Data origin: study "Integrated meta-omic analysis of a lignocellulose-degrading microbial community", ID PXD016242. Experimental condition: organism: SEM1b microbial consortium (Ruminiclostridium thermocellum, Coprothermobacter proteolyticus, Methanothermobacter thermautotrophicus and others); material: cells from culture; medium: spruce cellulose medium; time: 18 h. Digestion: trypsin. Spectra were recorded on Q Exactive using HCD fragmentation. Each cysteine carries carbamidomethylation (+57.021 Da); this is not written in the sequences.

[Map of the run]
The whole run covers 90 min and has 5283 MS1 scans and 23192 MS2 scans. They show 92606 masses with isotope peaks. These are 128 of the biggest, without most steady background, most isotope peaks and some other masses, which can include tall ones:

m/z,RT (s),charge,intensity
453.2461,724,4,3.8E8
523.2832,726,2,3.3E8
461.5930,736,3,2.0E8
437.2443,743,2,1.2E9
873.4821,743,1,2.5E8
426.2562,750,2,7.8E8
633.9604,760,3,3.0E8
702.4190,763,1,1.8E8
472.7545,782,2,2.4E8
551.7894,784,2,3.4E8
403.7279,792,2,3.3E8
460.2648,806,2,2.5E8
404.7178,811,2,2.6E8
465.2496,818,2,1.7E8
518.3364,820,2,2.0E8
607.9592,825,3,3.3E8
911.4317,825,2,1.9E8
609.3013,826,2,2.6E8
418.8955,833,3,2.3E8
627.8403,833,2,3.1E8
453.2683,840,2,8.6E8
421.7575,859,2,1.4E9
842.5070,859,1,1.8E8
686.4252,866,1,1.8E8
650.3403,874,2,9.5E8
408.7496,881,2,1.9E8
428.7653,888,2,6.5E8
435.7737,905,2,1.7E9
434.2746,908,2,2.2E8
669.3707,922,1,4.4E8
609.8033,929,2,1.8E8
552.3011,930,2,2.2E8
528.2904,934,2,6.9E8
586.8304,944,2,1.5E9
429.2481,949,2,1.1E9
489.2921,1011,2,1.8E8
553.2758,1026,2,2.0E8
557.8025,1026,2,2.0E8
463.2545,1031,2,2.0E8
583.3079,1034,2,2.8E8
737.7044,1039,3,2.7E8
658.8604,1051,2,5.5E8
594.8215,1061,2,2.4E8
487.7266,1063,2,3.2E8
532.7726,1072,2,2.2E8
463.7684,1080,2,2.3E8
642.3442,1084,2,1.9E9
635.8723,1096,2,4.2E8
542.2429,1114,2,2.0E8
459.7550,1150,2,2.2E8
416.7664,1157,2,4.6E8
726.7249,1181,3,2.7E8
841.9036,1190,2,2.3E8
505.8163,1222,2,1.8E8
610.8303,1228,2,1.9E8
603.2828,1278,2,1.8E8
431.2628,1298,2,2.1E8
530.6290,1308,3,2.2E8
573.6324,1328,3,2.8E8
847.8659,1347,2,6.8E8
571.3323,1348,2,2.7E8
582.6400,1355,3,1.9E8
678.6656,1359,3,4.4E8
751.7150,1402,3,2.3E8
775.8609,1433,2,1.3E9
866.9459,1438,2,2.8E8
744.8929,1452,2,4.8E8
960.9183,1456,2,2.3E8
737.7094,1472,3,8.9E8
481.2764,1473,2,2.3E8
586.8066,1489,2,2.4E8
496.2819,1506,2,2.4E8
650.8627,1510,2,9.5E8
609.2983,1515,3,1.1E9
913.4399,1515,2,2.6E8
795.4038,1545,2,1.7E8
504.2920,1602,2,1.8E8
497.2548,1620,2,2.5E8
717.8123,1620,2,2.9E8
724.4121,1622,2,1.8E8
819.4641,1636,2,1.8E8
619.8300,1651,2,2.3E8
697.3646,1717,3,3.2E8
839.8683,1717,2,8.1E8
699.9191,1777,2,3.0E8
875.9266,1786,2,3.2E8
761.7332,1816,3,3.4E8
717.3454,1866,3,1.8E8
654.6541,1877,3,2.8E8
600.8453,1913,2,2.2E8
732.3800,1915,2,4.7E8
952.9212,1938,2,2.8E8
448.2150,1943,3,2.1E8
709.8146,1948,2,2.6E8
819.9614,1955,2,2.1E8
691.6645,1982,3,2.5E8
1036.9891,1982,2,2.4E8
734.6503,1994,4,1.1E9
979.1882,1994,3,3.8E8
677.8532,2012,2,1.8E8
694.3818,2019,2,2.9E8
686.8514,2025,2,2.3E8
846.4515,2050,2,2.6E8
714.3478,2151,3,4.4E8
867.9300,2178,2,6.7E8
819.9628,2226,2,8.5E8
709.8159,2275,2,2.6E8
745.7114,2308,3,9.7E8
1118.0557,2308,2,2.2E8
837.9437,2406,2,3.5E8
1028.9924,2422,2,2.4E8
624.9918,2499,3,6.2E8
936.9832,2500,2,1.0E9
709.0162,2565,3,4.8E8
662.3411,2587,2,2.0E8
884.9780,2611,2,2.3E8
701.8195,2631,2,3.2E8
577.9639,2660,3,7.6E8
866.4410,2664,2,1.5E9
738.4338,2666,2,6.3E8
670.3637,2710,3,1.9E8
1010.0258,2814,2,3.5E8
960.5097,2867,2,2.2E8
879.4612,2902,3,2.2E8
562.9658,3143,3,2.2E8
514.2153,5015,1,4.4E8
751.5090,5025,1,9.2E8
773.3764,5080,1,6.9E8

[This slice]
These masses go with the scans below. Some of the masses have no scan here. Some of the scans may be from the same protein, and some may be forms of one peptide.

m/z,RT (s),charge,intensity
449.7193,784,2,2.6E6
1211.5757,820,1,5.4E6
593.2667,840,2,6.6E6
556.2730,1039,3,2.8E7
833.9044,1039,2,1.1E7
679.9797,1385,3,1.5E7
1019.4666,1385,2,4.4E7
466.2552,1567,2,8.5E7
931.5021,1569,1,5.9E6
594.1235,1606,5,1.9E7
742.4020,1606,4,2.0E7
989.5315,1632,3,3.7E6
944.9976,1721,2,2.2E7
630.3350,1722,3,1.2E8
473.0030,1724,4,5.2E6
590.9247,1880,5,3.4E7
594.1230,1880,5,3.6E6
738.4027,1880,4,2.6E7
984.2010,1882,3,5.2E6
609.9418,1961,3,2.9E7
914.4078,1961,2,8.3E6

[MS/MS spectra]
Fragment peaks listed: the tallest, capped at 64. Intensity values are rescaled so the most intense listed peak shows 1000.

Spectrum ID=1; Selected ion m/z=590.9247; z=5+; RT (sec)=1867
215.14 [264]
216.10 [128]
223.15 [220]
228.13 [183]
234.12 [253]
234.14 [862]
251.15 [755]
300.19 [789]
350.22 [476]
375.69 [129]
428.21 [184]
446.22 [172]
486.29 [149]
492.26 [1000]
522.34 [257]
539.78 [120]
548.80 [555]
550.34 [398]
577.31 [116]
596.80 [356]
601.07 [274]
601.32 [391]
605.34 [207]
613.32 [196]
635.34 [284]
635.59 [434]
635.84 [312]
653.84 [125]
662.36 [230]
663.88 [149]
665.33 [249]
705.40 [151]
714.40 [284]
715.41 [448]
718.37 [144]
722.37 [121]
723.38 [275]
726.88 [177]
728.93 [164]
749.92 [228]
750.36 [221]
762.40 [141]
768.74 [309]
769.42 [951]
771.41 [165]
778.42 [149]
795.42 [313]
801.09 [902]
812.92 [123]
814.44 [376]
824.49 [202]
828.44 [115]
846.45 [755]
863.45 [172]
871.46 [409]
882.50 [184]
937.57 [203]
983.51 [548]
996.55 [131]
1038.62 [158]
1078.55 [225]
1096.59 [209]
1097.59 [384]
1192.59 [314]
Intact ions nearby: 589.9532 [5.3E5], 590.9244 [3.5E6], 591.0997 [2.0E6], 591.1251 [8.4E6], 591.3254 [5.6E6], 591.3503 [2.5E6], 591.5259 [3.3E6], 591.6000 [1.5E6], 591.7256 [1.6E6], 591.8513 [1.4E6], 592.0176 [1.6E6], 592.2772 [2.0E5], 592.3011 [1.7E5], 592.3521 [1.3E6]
Candidate: SLVIHPPRPELSTAENILHMLRPDSK
Confidence in the match: 99%
Identified fragments:
* 223.15 = internal IH-CO
* 228.13 = internal NI
* 234.14 = y2
* 251.15 = internal IH
* 300.19 = b3
* 350.22 = internal VIH
* 428.21 = y4-H2O
* 446.22 = y4
* 492.26 = y8²⁺
* 522.34 = a5
* 548.80 = y9²⁺
* 550.34 = b5
* 577.31 = internal PPRPE
* 605.34 = y10²⁺
* 653.84 = y11-NH3²⁺
* 662.36 = y11²⁺
* 663.88 = b12²⁺
* 705.40 = b13-H2O²⁺
* 714.40 = b13²⁺
* 715.41 = y6
* 718.37 = y12-NH3²⁺
* 726.88 = y12²⁺
* 749.92 = b14²⁺
* 762.40 = y13²⁺
* 768.74 = y20³⁺
* 801.09 = y21³⁺
* 812.92 = y14²⁺
* 814.44 = b15²⁺
* 828.44 = y7-H2O
* 846.45 = y7
* 871.46 = b16²⁺
* 983.51 = y8
* 1096.59 = y9
Probably mixed in: LTSIVKPDIAIITNIGVSHIEK, charge 4, m/z 591.10; its peaks: b2 215.14, y7 769.42, y8 882.50, y9 996.55, b10 1038.62, y10 1097.59

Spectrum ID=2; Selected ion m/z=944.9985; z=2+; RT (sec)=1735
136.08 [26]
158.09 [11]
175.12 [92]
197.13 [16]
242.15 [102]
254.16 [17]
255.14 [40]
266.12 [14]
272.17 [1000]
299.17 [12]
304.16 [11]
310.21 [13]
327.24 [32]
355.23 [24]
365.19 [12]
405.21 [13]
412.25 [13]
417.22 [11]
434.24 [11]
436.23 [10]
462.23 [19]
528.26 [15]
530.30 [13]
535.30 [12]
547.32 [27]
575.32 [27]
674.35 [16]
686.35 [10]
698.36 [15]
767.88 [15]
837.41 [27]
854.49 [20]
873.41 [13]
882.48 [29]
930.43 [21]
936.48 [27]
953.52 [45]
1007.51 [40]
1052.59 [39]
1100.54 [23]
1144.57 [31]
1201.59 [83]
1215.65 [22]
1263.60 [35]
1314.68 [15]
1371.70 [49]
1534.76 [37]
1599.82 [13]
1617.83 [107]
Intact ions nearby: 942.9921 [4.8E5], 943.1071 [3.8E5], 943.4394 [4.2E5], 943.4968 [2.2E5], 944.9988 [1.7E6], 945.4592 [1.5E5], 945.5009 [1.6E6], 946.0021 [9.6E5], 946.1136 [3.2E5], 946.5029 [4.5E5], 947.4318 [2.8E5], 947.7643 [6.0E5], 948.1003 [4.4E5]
Candidate: AGLIYGIGHAVYSISDPR
Confidence in the match: 99%
Identified fragments:
* 136.08 = imm. Y
* 158.09 = y1-NH3
* 175.12 = y1
* 242.15 = b3
* 254.16 = y2-H2O
* 255.14 = y2-NH3
* 266.12 = internal GHA
* 272.17 = y2
* 327.24 = a4
* 355.23 = b4
* 365.19 = internal GIGH
* 547.32 = a6
* 575.32 = b6
* 674.35 = y6
* 686.35 = y13²⁺
* 767.88 = y14²⁺
* 837.41 = y7
* 854.49 = a9
* 882.48 = b9
* 936.48 = y8
* 953.52 = b10
* 1007.51 = y9
* 1052.59 = b11
* 1144.57 = y10
* 1201.59 = y11
* 1215.65 = b12
* 1314.68 = y12
* 1371.70 = y13
* 1534.76 = y14
* 1599.82 = b16-H2O
* 1617.83 = b16

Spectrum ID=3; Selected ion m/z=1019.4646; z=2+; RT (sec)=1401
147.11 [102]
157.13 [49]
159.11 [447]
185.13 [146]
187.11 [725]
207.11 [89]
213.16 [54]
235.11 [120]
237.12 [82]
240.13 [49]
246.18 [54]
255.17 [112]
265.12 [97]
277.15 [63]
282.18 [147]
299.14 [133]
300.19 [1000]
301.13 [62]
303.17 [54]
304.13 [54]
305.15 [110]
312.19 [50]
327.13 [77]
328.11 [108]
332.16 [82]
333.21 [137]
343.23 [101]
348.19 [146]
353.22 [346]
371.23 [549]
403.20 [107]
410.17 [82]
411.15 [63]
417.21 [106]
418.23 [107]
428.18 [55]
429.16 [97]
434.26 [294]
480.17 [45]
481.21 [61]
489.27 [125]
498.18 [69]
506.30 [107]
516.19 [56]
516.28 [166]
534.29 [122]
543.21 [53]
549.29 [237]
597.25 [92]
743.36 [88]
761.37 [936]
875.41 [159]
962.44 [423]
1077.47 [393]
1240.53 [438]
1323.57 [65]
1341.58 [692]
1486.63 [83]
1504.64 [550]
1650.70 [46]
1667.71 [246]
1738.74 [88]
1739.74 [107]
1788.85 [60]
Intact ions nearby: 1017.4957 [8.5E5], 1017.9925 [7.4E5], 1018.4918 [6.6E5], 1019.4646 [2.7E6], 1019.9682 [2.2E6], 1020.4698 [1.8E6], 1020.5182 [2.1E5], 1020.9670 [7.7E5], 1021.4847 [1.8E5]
Candidate: SVLAYYTYDSNPDDTSVK
Confidence in the match: 99%
Identified fragments:
* 147.11 = y1
* 157.13 = internal LA-CO
* 159.11 = a2
* 185.13 = internal LA
* 187.11 = b2
* 207.11 = internal AY-CO
* 213.16 = internal VL
* 235.11 = internal AY
* 237.12 = internal YT-CO
* 246.18 = y2
* 265.12 = internal YT
* 282.18 = b3-H2O
* 299.14 = internal YY-CO
* 300.19 = b3
* 327.13 = internal YY
* 328.11 = internal PDD
* 333.21 = y3
* 343.23 = a4
* 348.19 = internal LAY
* 353.22 = b4-H2O
* 371.23 = b4
* 410.17 = internal YYT-H2O
* 428.18 = internal YYT
* 429.16 = internal PDDT
* 434.26 = y4
* 480.17 = internal YDSN
* 506.30 = a5
* 516.19 = internal PDDTS
* 516.28 = b5-H2O
* 534.29 = b5
* 543.21 = internal YTYD
* 549.29 = y5
* 743.36 = y7-H2O
* 761.37 = y7
* 875.41 = y8
* 962.44 = y9
* 1077.47 = y10
* 1240.53 = y11
* 1323.57 = y12-H2O
* 1341.58 = y12
* 1486.63 = y13-H2O
* 1504.64 = y13
* 1667.71 = y14
* 1738.74 = y15
* 1739.74 = y15+i

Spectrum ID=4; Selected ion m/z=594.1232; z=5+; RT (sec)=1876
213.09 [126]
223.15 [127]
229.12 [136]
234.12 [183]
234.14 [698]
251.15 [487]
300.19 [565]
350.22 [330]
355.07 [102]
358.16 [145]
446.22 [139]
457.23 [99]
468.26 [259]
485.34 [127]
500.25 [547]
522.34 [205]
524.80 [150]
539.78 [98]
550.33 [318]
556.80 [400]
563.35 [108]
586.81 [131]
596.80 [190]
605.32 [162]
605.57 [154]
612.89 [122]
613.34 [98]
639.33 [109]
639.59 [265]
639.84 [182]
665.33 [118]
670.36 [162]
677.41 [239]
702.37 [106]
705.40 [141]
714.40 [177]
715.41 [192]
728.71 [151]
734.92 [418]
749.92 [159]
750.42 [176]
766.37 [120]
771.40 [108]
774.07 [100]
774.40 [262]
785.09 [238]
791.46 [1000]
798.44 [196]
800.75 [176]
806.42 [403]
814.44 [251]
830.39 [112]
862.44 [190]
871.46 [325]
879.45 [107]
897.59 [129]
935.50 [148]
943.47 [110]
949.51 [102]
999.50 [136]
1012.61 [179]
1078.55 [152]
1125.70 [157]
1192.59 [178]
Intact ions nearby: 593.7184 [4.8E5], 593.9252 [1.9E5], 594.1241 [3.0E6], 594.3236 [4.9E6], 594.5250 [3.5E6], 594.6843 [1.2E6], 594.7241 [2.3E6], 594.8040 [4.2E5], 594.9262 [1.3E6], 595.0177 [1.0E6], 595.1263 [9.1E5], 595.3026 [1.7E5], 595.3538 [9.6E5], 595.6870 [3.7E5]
Relative to scan 1, the neutral mass is about 15.99 Da heavier. The peaks in common include scan 1's b5, b13²⁺, b14²⁺, b15²⁺, b16²⁺, y2, y4 and y6. Shifted by that mass, divided by the ion's charge: that scan's y7 to 862.44, y8 to 999.50, y8²⁺ to 500.25, y9²⁺ to 556.80, y10²⁺ to 613.34.
Candidate: SLVIHPPRPELSTAENILHM[Oxidation]LRPDSK
Confidence in the match: 99%
Identified fragments:
* 234.14 = y2
* 300.19 = b3
* 350.22 = internal VIH
* 446.22 = y4
* 468.26 = y8-CH4SO²⁺
* 500.25 = y8²⁺
* 522.34 = a5
* 524.80 = y9-CH4SO²⁺
* 550.33 = b5
* 556.80 = y9²⁺
* 613.34 = y10²⁺
* 670.36 = y11²⁺
* 705.40 = b13-H2O²⁺
* 714.40 = b13²⁺
* 715.41 = y6
* 749.92 = b14²⁺
* 750.42 = b14²⁺+i
* 774.07 = y20³⁺
* 774.40 = y20³⁺+i
* 798.44 = y7-CH4SO
* 806.42 = y21³⁺
* 814.44 = b15²⁺
* 862.44 = y7
* 871.46 = b16²⁺
* 935.50 = y8-CH4SO
* 999.50 = y8

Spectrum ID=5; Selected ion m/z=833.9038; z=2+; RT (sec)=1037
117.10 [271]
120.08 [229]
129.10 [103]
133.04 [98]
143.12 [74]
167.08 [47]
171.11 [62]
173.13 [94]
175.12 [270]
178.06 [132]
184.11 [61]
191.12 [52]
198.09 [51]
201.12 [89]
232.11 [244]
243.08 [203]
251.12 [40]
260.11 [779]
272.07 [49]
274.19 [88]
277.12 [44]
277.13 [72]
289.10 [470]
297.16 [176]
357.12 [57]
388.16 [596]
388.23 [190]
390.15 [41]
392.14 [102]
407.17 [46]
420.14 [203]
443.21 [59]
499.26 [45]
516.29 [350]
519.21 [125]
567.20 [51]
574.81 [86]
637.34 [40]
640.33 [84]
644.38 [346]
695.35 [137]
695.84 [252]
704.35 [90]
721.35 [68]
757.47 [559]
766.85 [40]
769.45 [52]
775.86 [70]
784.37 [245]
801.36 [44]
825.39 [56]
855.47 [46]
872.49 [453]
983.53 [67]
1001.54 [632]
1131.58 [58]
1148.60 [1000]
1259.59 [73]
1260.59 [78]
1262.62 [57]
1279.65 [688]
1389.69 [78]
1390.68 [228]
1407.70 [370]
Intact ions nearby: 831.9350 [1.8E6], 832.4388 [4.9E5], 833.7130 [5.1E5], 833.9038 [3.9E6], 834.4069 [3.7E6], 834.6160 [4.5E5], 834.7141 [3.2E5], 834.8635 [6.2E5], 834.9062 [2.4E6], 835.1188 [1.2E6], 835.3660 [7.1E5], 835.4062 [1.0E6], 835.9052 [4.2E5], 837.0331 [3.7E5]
Candidate: VCQMFEDLKQNVR
Confidence in the match: 99%
Identified fragments:
* 120.08 = imm. F
* 133.04 = imm. C(cam)
* 175.12 = y1
* 232.11 = a2
* 260.11 = b2
* 274.19 = y2
* 277.12 = internal FE
* 289.10 = internal CQ
* 388.16 = b3
* 388.23 = y3
* 392.14 = internal FED
* 407.17 = internal QMF
* 420.14 = internal CQM
* 499.26 = y4-NH3
* 516.29 = y4
* 519.21 = b4
* 567.20 = internal CQMF
* 574.81 = y9²⁺
* 640.33 = y10²⁺
* 644.38 = y5
* 695.35 = y11-H2O²⁺
* 695.84 = y11-NH3²⁺
* 704.35 = y11²⁺
* 757.47 = y6
* 775.86 = y12-NH3²⁺
* 784.37 = y12²⁺
* 825.39 = precursor-NH3²⁺
* 855.47 = y7-NH3
* 872.49 = y7
* 983.53 = y8-H2O
* 1001.54 = y8
* 1131.58 = y9-NH3
* 1148.60 = y9
* 1262.62 = y10-NH3
* 1279.65 = y10
* 1389.69 = y11-H2O
* 1390.68 = y11-NH3
* 1407.70 = y11

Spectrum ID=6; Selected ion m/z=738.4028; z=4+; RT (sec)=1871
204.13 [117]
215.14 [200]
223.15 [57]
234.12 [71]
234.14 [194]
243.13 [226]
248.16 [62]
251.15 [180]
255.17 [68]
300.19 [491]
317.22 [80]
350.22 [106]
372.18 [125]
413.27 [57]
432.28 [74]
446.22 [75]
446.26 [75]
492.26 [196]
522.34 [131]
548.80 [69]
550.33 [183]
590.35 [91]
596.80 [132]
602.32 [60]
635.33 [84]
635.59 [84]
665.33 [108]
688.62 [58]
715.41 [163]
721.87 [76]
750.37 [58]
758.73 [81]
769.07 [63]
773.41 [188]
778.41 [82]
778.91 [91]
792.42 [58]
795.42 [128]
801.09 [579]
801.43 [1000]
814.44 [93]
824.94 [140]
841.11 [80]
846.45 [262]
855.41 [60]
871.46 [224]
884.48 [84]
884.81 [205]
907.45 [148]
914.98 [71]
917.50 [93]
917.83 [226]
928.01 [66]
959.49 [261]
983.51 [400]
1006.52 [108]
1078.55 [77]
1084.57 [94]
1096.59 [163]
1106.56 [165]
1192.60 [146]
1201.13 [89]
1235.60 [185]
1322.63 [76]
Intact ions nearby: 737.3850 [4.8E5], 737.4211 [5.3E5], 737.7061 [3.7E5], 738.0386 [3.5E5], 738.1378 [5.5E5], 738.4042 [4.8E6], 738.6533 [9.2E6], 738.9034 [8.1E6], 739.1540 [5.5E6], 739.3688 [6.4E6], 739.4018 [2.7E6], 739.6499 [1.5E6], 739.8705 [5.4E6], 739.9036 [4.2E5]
The same neutral mass as scan 1, at another charge and at about the same time. Recurring here: that scan's y4, y6, y7, y8, y8²⁺, y9, y9²⁺ and y21³⁺.
Candidate: SLVIHPPRPELSTAENILHMLRPDSK
Confidence in the match: 99%
Identified fragments:
* 234.14 = y2
* 300.19 = b3
* 350.22 = internal VIH
* 413.27 = b4
* 446.22 = y4
* 492.26 = y8²⁺
* 522.34 = a5
* 548.80 = y9²⁺
* 550.33 = b5
* 602.32 = y5
* 715.41 = y6
* 801.09 = y21³⁺
* 801.43 = y21³⁺+i
* 814.44 = b15²⁺
* 846.45 = y7
* 871.46 = b16²⁺
* 884.48 = y23³⁺
* 884.81 = y23³⁺+i
* 917.50 = y24³⁺
* 917.83 = y24³⁺+i
* 928.01 = b17²⁺
* 983.51 = y8
* 1096.59 = y9
* 1201.13 = y21²⁺

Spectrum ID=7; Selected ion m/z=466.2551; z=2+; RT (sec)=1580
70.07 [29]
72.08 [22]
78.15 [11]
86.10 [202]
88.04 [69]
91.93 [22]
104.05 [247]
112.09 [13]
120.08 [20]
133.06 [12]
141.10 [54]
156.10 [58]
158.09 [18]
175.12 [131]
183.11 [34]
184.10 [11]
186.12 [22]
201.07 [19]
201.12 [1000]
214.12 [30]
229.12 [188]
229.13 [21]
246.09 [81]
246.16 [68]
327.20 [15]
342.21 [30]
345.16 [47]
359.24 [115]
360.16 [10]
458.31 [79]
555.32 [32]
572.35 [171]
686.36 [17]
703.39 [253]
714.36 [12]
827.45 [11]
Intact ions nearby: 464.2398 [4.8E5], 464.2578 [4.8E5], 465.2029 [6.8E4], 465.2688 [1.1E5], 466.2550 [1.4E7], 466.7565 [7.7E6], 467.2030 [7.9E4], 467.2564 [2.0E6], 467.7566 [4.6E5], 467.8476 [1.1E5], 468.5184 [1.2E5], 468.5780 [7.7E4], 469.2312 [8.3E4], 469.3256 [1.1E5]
Candidate: DIMNVLAR
Confidence in the match: 99%
Identified fragments:
* 72.08 = imm. V
* 86.10 = imm. L/I
* 88.04 = a1
* 104.05 = imm. M
* 112.09 = imm. R-NH3
* 158.09 = y1-NH3
* 175.12 = y1
* 186.12 = internal NV-CO
* 201.12 = a2
* 214.12 = internal NV
* 229.12 = b2
* 229.13 = y2-NH3
* 246.09 = internal MN
* 246.16 = y2
* 327.20 = internal NVL
* 342.21 = y3-NH3
* 345.16 = internal MNV
* 359.24 = y3
* 360.16 = b3
* 458.31 = y4
* 555.32 = y5-NH3
* 572.35 = y5
* 703.39 = y6

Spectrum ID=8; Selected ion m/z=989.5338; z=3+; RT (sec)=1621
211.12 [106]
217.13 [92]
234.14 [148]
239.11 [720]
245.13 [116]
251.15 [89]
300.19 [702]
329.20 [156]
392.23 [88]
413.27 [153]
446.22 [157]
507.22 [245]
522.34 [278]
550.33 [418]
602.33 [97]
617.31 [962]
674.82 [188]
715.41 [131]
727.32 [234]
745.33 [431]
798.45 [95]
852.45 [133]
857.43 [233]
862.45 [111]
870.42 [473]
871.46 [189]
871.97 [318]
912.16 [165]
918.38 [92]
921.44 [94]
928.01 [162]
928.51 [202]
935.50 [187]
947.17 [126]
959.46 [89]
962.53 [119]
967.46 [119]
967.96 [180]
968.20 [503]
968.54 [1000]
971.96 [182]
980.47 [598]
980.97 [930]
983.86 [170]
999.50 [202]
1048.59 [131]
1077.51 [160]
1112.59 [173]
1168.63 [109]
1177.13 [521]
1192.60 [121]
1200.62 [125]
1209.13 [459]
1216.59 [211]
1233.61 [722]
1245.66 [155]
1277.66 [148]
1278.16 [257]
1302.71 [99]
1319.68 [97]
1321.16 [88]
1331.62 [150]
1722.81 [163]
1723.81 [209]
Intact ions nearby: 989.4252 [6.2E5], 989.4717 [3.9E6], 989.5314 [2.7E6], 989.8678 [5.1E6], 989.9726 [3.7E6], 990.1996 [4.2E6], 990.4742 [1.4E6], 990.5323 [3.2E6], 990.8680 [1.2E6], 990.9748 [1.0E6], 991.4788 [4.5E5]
Same neutral mass as scan 4, in a different charge state, but 4 min earlier. Recurring here: scan 4's b3, b5, b16²⁺, y2, y4, y6, y7 and y8.
Candidate: SLVIHPPRPELSTAENILHM[Oxidation]LRPDSK
Confidence in the match: 90%
Identified fragments:
* 234.14 = y2
* 300.19 = b3
* 413.27 = b4
* 446.22 = y4
* 522.34 = a5
* 550.33 = b5
* 602.33 = y5
* 715.41 = y6
* 798.45 = y7-CH4SO
* 862.45 = y7
* 871.46 = b16²⁺
* 871.97 = b16²⁺+i
* 928.01 = b17²⁺
* 928.51 = b17²⁺+i
* 935.50 = y8-CH4SO
* 968.20 = precursor-CH4SO³⁺
* 968.54 = precursor-CH4SO³⁺+i
* 983.86 = precursor-NH3³⁺
* 999.50 = y8
* 1048.59 = y9-CH4SO
* 1112.59 = y9
* 1177.13 = y21-CH4SO²⁺
* 1200.62 = y21-NH3²⁺
* 1209.13 = y21²⁺
* 1245.66 = y22-CH4SO²⁺
* 1277.66 = y22²⁺
* 1278.16 = y22²⁺+i

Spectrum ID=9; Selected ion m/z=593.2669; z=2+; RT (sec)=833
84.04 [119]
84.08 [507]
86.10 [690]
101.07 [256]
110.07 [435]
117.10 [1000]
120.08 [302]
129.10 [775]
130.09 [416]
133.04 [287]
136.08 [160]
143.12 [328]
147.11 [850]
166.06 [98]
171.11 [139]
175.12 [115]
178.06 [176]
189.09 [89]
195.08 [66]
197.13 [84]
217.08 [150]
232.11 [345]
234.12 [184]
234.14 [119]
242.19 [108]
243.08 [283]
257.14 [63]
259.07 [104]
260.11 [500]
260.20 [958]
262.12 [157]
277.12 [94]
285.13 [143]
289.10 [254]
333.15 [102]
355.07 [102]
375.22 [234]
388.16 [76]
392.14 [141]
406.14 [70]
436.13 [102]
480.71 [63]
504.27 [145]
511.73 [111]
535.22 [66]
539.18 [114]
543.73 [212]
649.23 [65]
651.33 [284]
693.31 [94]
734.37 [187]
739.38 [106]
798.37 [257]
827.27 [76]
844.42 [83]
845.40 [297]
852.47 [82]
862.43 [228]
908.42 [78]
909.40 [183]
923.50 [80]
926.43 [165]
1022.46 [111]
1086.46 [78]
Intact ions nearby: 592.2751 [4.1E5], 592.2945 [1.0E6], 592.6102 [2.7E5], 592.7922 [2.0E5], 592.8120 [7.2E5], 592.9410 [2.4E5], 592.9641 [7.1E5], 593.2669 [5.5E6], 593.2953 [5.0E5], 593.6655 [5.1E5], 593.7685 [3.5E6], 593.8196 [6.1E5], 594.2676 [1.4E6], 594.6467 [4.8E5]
Compared with scan 5, this peptide measures about 481.27 Da lighter. Recurring here: that scan's b2 and b3. Moved by the same mass, divided by the ion's charge: that scan's y10 to 798.37 (y6 here), y11 to 926.43 (y7 here), y12²⁺ to 543.73 (y8²⁺ here).
Candidate: VCQM[Oxidation]FEDLK
Confidence in the match: 99%
Identified fragments:
* 84.04 = imm. E-H2O
* 84.08 = imm. K-NH3
* 86.10 = imm. L/I
* 101.07 = imm. Q
* 120.08 = imm. F
* 129.10 = y1-H2O
* 130.09 = y1-NH3
* 133.04 = imm. C(cam)
* 147.11 = y1
* 232.11 = a2
* 242.19 = y2-H2O
* 260.11 = b2
* 260.20 = y2
* 277.12 = internal FE
* 289.10 = internal CQ
* 375.22 = y3
* 388.16 = b3
* 392.14 = internal FED
* 436.13 = internal CQM[Oxidation]
* 504.27 = y4
* 511.73 = y8-CH4SO²⁺
* 535.22 = y8-NH3²⁺
* 539.18 = internal M[Oxidation]FED
* 543.73 = y8²⁺
* 651.33 = y5
* 734.37 = y6-CH4SO
* 798.37 = y6
* 862.43 = y7-CH4SO
* 908.42 = y7-H2O
* 909.40 = y7-NH3
* 926.43 = y7
* 1022.46 = y8-CH4SO
* 1086.46 = y8

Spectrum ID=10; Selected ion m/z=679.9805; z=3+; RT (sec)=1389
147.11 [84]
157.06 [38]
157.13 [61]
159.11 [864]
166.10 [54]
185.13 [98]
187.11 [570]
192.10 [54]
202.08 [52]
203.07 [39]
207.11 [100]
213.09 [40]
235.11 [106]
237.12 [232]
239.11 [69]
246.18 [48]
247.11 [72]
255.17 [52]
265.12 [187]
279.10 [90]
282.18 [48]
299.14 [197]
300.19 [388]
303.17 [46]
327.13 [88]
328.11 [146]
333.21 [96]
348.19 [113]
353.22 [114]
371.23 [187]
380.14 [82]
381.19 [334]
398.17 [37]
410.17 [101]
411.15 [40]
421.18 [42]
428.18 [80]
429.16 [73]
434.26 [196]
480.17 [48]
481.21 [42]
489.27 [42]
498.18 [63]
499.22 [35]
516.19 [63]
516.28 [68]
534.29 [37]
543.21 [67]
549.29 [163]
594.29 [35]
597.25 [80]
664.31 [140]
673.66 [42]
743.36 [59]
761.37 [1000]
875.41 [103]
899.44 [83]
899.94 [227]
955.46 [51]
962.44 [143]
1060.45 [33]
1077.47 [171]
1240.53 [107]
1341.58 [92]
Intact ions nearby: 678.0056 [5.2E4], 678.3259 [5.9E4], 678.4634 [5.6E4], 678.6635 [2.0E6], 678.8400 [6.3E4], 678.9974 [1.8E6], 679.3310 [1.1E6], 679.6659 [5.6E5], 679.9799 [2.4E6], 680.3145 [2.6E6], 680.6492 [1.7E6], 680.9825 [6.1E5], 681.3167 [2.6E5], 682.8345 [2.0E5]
The same neutral mass as scan 3, at another charge and at about the same time. Shared peaks include that scan's y4, y5, y7, y8, y9, y10, y11 and y12.
Candidate: SVLAYYTYDSNPDDTSVK
Confidence in the match: 99%
Identified fragments:
* 147.11 = y1
* 157.13 = internal LA-CO
* 159.11 = a2
* 185.13 = internal LA
* 187.11 = b2
* 202.08 = internal SN
* 203.07 = internal DS
* 207.11 = internal AY-CO
* 213.09 = internal PD
* 235.11 = internal AY
* 237.12 = internal YT-CO
* 246.18 = y2
* 247.11 = internal YT-H2O
* 265.12 = internal YT
* 279.10 = internal YD
* 282.18 = b3-H2O
* 299.14 = internal YY-CO
* 300.19 = b3
* 327.13 = internal YY
* 328.11 = internal PDD
* 333.21 = y3
* 348.19 = internal LAY
* 353.22 = b4-H2O
* 371.23 = b4
* 380.14 = internal TYD
* 381.19 = y7²⁺
* 398.17 = internal AYY
* 410.17 = internal YYT-H2O
* 428.18 = internal YYT
* 429.16 = internal PDDT
* 434.26 = y4
* 480.17 = internal YDSN
* 499.22 = internal AYYT
* 516.19 = internal PDDTS
* 516.28 = b5-H2O
* 534.29 = b5
* 543.21 = internal YTYD
* 549.29 = y5
* 664.31 = y6
* 743.36 = y7-H2O
* 761.37 = y7
* 875.41 = y8
* 962.44 = y9
* 1060.45 = y10-NH3
* 1077.47 = y10
* 1240.53 = y11
* 1341.58 = y12

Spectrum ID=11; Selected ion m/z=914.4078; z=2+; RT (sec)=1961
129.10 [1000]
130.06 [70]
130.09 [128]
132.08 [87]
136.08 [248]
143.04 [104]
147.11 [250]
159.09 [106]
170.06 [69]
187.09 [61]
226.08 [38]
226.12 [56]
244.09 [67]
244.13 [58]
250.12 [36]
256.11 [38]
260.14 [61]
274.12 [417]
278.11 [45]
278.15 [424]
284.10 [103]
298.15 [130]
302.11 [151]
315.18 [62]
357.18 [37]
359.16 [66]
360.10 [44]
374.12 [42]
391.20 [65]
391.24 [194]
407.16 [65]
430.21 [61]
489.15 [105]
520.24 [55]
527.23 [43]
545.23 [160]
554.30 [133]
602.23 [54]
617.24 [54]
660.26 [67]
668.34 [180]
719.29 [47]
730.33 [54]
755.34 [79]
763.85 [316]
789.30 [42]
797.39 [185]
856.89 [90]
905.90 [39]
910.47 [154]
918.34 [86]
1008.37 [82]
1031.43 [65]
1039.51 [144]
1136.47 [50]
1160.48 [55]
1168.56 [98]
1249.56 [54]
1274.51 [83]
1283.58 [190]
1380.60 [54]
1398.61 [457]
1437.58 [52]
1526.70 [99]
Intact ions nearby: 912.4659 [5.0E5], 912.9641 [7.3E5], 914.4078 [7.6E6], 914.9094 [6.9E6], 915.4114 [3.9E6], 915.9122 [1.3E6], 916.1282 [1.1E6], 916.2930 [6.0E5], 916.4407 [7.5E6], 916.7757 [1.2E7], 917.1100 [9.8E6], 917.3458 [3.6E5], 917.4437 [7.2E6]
Candidate: DWKDDEEIENYLMK
Confidence in the match: 99%
Identified fragments:
* 129.10 = y1-H2O
* 130.09 = y1-NH3
* 136.08 = imm. Y
* 147.11 = y1
* 159.09 = imm. W
* 226.08 = internal EN-H2O
* 244.09 = internal EN
* 244.13 = internal KD
* 250.12 = internal NY-CO
* 260.14 = y2-H2O
* 274.12 = a2
* 278.11 = internal NY
* 278.15 = y2
* 284.10 = b2-H2O
* 302.11 = b2
* 315.18 = internal WK
* 357.18 = internal IEN
* 359.16 = internal KDD
* 360.10 = internal DDE
* 374.12 = internal DEE
* 391.20 = internal NYL
* 391.24 = y3
* 407.16 = internal ENY
* 430.21 = b3
* 489.15 = internal DDEE
* 520.24 = internal IENY
* 527.23 = b4-H2O
* 545.23 = b4
* 554.30 = y4
* 660.26 = b5
* 668.34 = y5
* 719.29 = b11²⁺
* 755.34 = y12-NH3²⁺
* 763.85 = y12²⁺
* 789.30 = b6
* 797.39 = y6
* 856.89 = y13²⁺
* 905.90 = precursor-NH3²⁺
* 910.47 = y7
* 918.34 = b7
* 1031.43 = b8
* 1039.51 = y8
* 1160.48 = b9
* 1168.56 = y9
* 1274.51 = b10
* 1283.58 = y10
* 1380.60 = y11-H2O
* 1398.61 = y11
* 1437.58 = b11
* 1526.70 = y12

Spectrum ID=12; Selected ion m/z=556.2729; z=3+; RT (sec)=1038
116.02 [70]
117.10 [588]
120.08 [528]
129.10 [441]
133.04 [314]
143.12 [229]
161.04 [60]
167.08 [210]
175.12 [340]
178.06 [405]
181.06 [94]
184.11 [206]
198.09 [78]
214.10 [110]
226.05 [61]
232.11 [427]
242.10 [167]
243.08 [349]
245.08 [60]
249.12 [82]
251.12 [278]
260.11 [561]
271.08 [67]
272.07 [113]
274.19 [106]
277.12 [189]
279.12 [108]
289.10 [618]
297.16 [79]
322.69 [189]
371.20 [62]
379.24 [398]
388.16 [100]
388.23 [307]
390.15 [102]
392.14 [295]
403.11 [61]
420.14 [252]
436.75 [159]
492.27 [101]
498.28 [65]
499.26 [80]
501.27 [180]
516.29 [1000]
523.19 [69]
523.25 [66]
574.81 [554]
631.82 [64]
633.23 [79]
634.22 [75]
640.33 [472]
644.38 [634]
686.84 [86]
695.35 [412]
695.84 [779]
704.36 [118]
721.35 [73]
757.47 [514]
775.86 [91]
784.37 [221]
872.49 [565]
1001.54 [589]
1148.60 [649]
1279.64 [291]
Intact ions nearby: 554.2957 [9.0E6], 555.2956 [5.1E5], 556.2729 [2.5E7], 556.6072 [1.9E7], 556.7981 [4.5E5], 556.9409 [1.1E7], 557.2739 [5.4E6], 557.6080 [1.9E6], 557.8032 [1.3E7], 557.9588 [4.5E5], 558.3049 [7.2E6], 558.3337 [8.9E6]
Same neutral mass as scan 5, at another charge and at about the same time. The peaks in common include that scan's y7, y8, y9, y9²⁺, y10, y10²⁺, y11²⁺ and y12²⁺.
Candidate: VCQMFEDLKQNVR
Confidence in the match: 99%
Identified fragments:
* 120.08 = imm. F
* 133.04 = imm. C(cam)
* 175.12 = y1
* 232.11 = a2
* 242.10 = b2-H2O
* 245.08 = internal ED
* 249.12 = internal FE-CO
* 251.12 = internal MF-CO
* 260.11 = b2
* 274.19 = y2
* 277.12 = internal FE
* 279.12 = internal MF
* 289.10 = internal CQ
* 322.69 = y5²⁺
* 371.20 = y3-NH3
* 379.24 = y6²⁺
* 388.16 = b3
* 388.23 = y3
* 392.14 = internal FED
* 420.14 = internal CQM
* 436.75 = y7²⁺
* 492.27 = y8-H2O²⁺
* 498.28 = y4-H2O
* 499.26 = y4-NH3
* 501.27 = y8²⁺
* 516.29 = y4
* 523.19 = internal MFED
* 523.25 = y12³⁺
* 574.81 = y9²⁺
* 631.82 = y10-NH3²⁺
* 640.33 = y10²⁺
* 644.38 = y5
* 695.35 = y11-H2O²⁺
* 695.84 = y11-NH3²⁺
* 704.36 = y11²⁺
* 757.47 = y6
* 775.86 = y12-NH3²⁺
* 784.37 = y12²⁺
* 872.49 = y7
* 1001.54 = y8
* 1148.60 = y9
* 1279.64 = y10

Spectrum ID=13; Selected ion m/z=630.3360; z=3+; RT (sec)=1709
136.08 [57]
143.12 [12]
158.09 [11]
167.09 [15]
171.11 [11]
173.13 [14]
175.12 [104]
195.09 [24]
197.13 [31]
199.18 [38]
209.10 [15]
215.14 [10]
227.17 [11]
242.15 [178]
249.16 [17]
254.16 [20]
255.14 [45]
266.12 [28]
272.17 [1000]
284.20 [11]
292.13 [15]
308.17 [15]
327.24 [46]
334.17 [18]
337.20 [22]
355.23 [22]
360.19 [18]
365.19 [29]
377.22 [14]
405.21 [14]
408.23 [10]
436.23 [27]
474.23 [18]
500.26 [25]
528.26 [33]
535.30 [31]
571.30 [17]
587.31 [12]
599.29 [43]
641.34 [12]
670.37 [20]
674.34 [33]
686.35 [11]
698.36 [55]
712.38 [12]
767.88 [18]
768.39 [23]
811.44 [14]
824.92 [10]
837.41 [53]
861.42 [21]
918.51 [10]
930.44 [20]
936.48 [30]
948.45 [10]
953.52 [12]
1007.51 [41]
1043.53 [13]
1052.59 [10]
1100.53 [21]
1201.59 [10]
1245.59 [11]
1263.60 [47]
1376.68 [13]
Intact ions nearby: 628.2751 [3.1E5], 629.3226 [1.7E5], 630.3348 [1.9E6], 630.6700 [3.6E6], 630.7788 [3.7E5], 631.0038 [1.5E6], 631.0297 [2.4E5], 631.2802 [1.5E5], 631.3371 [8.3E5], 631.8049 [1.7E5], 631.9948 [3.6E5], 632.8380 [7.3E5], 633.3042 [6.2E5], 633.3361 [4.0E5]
Same neutral mass as scan 2, at another charge and at about the same time. Recurring here: that scan's y2, y6, y7, y8, y9, y11, y13²⁺ and y14²⁺.
Candidate: AGLIYGIGHAVYSISDPR
Confidence in the match: 99%
Identified fragments:
* 136.08 = imm. Y
* 143.12 = internal GL-CO
* 158.09 = y1-NH3
* 167.09 = internal GH-CO
* 171.11 = internal GL
* 175.12 = y1
* 195.09 = internal GH
* 199.18 = internal LI-CO
* 209.10 = internal HA
* 227.17 = internal LI
* 242.15 = b3
* 254.16 = y2-H2O
* 255.14 = y2-NH3
* 266.12 = internal GHA
* 272.17 = y2
* 284.20 = internal GLI
* 308.17 = internal IGH
* 327.24 = a4
* 334.17 = internal IYG
* 355.23 = b4
* 365.19 = internal GIGH
* 474.23 = y4
* 587.31 = y5
* 674.34 = y6
* 686.35 = y13²⁺
* 767.88 = y14²⁺
* 768.39 = y14²⁺+i
* 837.41 = y7
* 936.48 = y8
* 953.52 = b10
* 1007.51 = y9
* 1052.59 = b11
* 1201.59 = y11

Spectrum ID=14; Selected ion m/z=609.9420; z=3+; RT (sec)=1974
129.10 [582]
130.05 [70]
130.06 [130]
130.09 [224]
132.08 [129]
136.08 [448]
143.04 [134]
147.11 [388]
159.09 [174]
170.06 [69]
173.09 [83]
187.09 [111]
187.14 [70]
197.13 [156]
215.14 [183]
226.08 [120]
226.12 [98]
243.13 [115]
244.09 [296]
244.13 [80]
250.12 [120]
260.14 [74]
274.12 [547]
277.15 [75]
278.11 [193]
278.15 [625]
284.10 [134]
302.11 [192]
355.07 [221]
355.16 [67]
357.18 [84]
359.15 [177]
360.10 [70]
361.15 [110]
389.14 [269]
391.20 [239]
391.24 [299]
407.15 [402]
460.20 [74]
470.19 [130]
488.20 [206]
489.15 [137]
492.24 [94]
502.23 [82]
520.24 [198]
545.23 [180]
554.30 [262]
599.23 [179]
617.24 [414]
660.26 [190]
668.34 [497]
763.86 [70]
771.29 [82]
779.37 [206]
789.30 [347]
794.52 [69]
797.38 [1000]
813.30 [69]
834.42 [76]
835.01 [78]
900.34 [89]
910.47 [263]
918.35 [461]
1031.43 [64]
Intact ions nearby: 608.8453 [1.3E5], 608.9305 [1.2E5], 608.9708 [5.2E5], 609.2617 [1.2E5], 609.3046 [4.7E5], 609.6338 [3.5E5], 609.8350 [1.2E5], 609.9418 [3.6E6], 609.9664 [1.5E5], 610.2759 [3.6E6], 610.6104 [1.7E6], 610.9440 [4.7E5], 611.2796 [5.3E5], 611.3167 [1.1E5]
Same neutral mass as scan 11, in a different charge state and at about the same time. Recurring here: scan 11's y1, y2, y3, y4, y5, y6, y7 and y12²⁺.
Candidate: DWKDDEEIENYLMK
Confidence in the match: 99%
Identified fragments:
* 129.10 = y1-H2O
* 130.09 = y1-NH3
* 136.08 = imm. Y
* 147.11 = y1
* 159.09 = imm. W
* 215.14 = internal EI-CO
* 226.08 = internal EN-H2O
* 243.13 = internal EI
* 244.09 = internal EN
* 244.13 = internal KD
* 250.12 = internal NY-CO
* 260.14 = y2-H2O
* 274.12 = a2
* 277.15 = internal YL
* 278.11 = internal NY
* 278.15 = y2
* 284.10 = b2-H2O
* 302.11 = b2
* 357.18 = internal IEN
* 359.15 = internal KDD
* 360.10 = internal DDE
* 389.14 = internal ENY-H2O
* 391.20 = internal NYL
* 391.24 = y3
* 407.15 = internal ENY
* 488.20 = internal KDDE
* 489.15 = internal DDEE
* 520.24 = internal IENY
* 545.23 = b4
* 554.30 = y4
* 660.26 = b5
* 668.34 = y5
* 763.86 = y12²⁺
* 771.29 = b6-H2O
* 779.37 = y6-H2O
* 789.30 = b6
* 797.38 = y6
* 900.34 = b7-H2O
* 910.47 = y7
* 918.35 = b7
* 1031.43 = b8

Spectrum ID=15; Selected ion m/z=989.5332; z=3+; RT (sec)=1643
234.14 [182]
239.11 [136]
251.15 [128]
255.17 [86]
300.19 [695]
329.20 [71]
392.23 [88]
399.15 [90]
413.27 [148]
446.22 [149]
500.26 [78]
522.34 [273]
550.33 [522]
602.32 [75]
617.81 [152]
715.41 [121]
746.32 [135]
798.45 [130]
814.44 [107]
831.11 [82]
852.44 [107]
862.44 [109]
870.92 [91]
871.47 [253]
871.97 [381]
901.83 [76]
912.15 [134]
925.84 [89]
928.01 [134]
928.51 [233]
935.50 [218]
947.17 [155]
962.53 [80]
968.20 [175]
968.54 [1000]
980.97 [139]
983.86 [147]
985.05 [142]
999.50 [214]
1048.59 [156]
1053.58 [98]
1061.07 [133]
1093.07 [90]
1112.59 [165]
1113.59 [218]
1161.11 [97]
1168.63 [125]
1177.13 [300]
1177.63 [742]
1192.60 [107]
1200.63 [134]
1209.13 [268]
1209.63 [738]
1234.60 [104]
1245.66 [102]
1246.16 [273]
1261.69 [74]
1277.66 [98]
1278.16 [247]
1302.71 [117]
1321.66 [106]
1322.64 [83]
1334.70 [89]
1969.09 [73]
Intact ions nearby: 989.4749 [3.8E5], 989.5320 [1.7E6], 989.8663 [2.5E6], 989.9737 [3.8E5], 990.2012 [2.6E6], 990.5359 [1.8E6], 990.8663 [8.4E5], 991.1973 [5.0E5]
The same precursor as scan 8 and at about the same time. The peaks in common include scan 8's y4, y5, y6, y7, y8, y9, y21²⁺ and y22²⁺.
Candidate: SLVIHPPRPELSTAENILHM[Oxidation]LRPDSK
Confidence in the match: 90%
Identified fragments:
* 234.14 = y2
* 300.19 = b3
* 413.27 = b4
* 446.22 = y4
* 500.26 = y8²⁺
* 522.34 = a5
* 550.33 = b5
* 602.32 = y5
* 715.41 = y6
* 798.45 = y7-CH4SO
* 814.44 = b15²⁺
* 862.44 = y7
* 871.47 = b16²⁺
* 871.97 = b16²⁺+i
* 928.01 = b17²⁺
* 928.51 = b17²⁺+i
* 935.50 = y8-CH4SO
* 968.20 = precursor-CH4SO³⁺
* 983.86 = precursor-NH3³⁺
* 999.50 = y8
* 1048.59 = y9-CH4SO
* 1112.59 = y9
* 1113.59 = y9+i
* 1177.13 = y21-CH4SO²⁺
* 1177.63 = y21-CH4SO²⁺+i
* 1200.63 = y21-NH3²⁺
* 1209.13 = y21²⁺
* 1209.63 = y21²⁺+i
* 1245.66 = y22-CH4SO²⁺
* 1246.16 = y22-CH4SO²⁺+i
* 1277.66 = y22²⁺
* 1278.16 = y22²⁺+i

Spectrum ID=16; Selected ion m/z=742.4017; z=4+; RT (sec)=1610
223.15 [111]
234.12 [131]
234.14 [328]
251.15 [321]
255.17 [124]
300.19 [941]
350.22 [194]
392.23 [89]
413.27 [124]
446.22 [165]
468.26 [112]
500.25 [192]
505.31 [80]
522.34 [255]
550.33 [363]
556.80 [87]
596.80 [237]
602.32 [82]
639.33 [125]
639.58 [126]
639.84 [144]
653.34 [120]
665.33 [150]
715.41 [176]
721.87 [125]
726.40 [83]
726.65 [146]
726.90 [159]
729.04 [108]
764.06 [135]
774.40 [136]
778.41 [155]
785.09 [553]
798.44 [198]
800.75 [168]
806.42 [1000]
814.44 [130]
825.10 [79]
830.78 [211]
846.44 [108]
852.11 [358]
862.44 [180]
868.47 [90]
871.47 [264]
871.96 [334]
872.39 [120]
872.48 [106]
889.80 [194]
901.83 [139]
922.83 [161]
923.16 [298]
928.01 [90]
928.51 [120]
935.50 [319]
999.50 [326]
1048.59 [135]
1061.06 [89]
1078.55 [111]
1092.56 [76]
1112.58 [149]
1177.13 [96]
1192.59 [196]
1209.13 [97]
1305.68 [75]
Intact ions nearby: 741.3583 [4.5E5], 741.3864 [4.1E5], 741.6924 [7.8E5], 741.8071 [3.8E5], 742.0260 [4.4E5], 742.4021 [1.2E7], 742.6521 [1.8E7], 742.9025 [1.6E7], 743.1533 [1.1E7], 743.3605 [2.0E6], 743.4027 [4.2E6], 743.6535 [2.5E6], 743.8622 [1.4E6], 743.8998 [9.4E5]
Same neutral mass as scan 15, at another charge. Recurring here: that scan's y4, y5, y6, y7, y8, y8²⁺, y9 and y21²⁺.
Candidate: SLVIHPPRPELSTAENILHM[Oxidation]LRPDSK
Confidence in the match: 99%
Identified fragments:
* 223.15 = internal IH-CO
* 234.14 = y2
* 251.15 = internal IH
* 300.19 = b3
* 350.22 = internal VIH
* 413.27 = b4
* 446.22 = y4
* 468.26 = y8-CH4SO²⁺
* 500.25 = y8²⁺
* 522.34 = a5
* 550.33 = b5
* 556.80 = y9²⁺
* 602.32 = y5
* 715.41 = y6
* 726.40 = precursor-CH4SO⁴⁺
* 726.65 = precursor-CH4SO⁴⁺+i
* 726.90 = precursor-CH4SO⁴⁺+2i
* 798.44 = y7-CH4SO
* 806.42 = y21³⁺
* 814.44 = b15²⁺
* 852.11 = y22³⁺
* 862.44 = y7
* 871.47 = b16²⁺
* 871.96 = b16²⁺+i
* 889.80 = y23³⁺
* 922.83 = y24³⁺
* 923.16 = y24³⁺+i
* 928.01 = b17²⁺
* 928.51 = b17²⁺+i
* 935.50 = y8-CH4SO
* 999.50 = y8
* 1048.59 = y9-CH4SO
* 1112.58 = y9
* 1177.13 = y21-CH4SO²⁺
* 1209.13 = y21²⁺

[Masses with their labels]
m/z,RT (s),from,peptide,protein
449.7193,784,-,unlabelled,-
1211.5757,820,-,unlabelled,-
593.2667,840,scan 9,VCQM[Oxidation]FEDLK,Citrate synthase (A3DJU4)
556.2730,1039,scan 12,VCQMFEDLKQNVR,Citrate synthase (A3DJU4)
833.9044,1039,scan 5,VCQMFEDLKQNVR,Citrate synthase (A3DJU4)
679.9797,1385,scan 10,SVLAYYTYDSNPDDTSVK,Citrate synthase (A3DJU4)
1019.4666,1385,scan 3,SVLAYYTYDSNPDDTSVK,Citrate synthase (A3DJU4)
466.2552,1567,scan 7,DIMNVLAR,Citrate synthase (A3DJU4)
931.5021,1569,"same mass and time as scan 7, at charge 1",DIMNVLAR,Citrate synthase (A3DJU4)
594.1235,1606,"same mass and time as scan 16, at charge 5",SLVIHPPRPELSTAENILHM[Oxidation]LRPDSK,Citrate synthase (A3DJU4)
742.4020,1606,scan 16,SLVIHPPRPELSTAENILHM[Oxidation]LRPDSK,Citrate synthase (A3DJU4)
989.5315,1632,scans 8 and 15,SLVIHPPRPELSTAENILHM[Oxidation]LRPDSK,Citrate synthase (A3DJU4)
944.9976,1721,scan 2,AGLIYGIGHAVYSISDPR,Citrate synthase (A3DJU4)
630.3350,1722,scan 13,AGLIYGIGHAVYSISDPR,Citrate synthase (A3DJU4)
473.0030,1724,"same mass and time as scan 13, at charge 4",AGLIYGIGHAVYSISDPR,Citrate synthase (A3DJU4)
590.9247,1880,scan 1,SLVIHPPRPELSTAENILHMLRPDSK,Citrate synthase (A3DJU4)
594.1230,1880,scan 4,SLVIHPPRPELSTAENILHM[Oxidation]LRPDSK,Citrate synthase (A3DJU4)
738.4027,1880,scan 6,SLVIHPPRPELSTAENILHMLRPDSK,Citrate synthase (A3DJU4)
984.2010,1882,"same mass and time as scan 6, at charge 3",SLVIHPPRPELSTAENILHMLRPDSK,Citrate synthase (A3DJU4)
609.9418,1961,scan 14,DWKDDEEIENYLMK,Citrate synthase (A3DJU4)
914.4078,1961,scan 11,DWKDDEEIENYLMK,Citrate synthase (A3DJU4)

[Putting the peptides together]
- Scans 1, 2, 3, 4, 5, 6, 7, 8, 9, 10, 11, 12, 13, 14, 15 and 16: 7 peptides of Citrate synthase (Cthe_3027, A3DJU4, Acetivibrio thermocellus). These scans cover residues 145-170, 202-227, 289-315 and 325-342 of its 456 residues.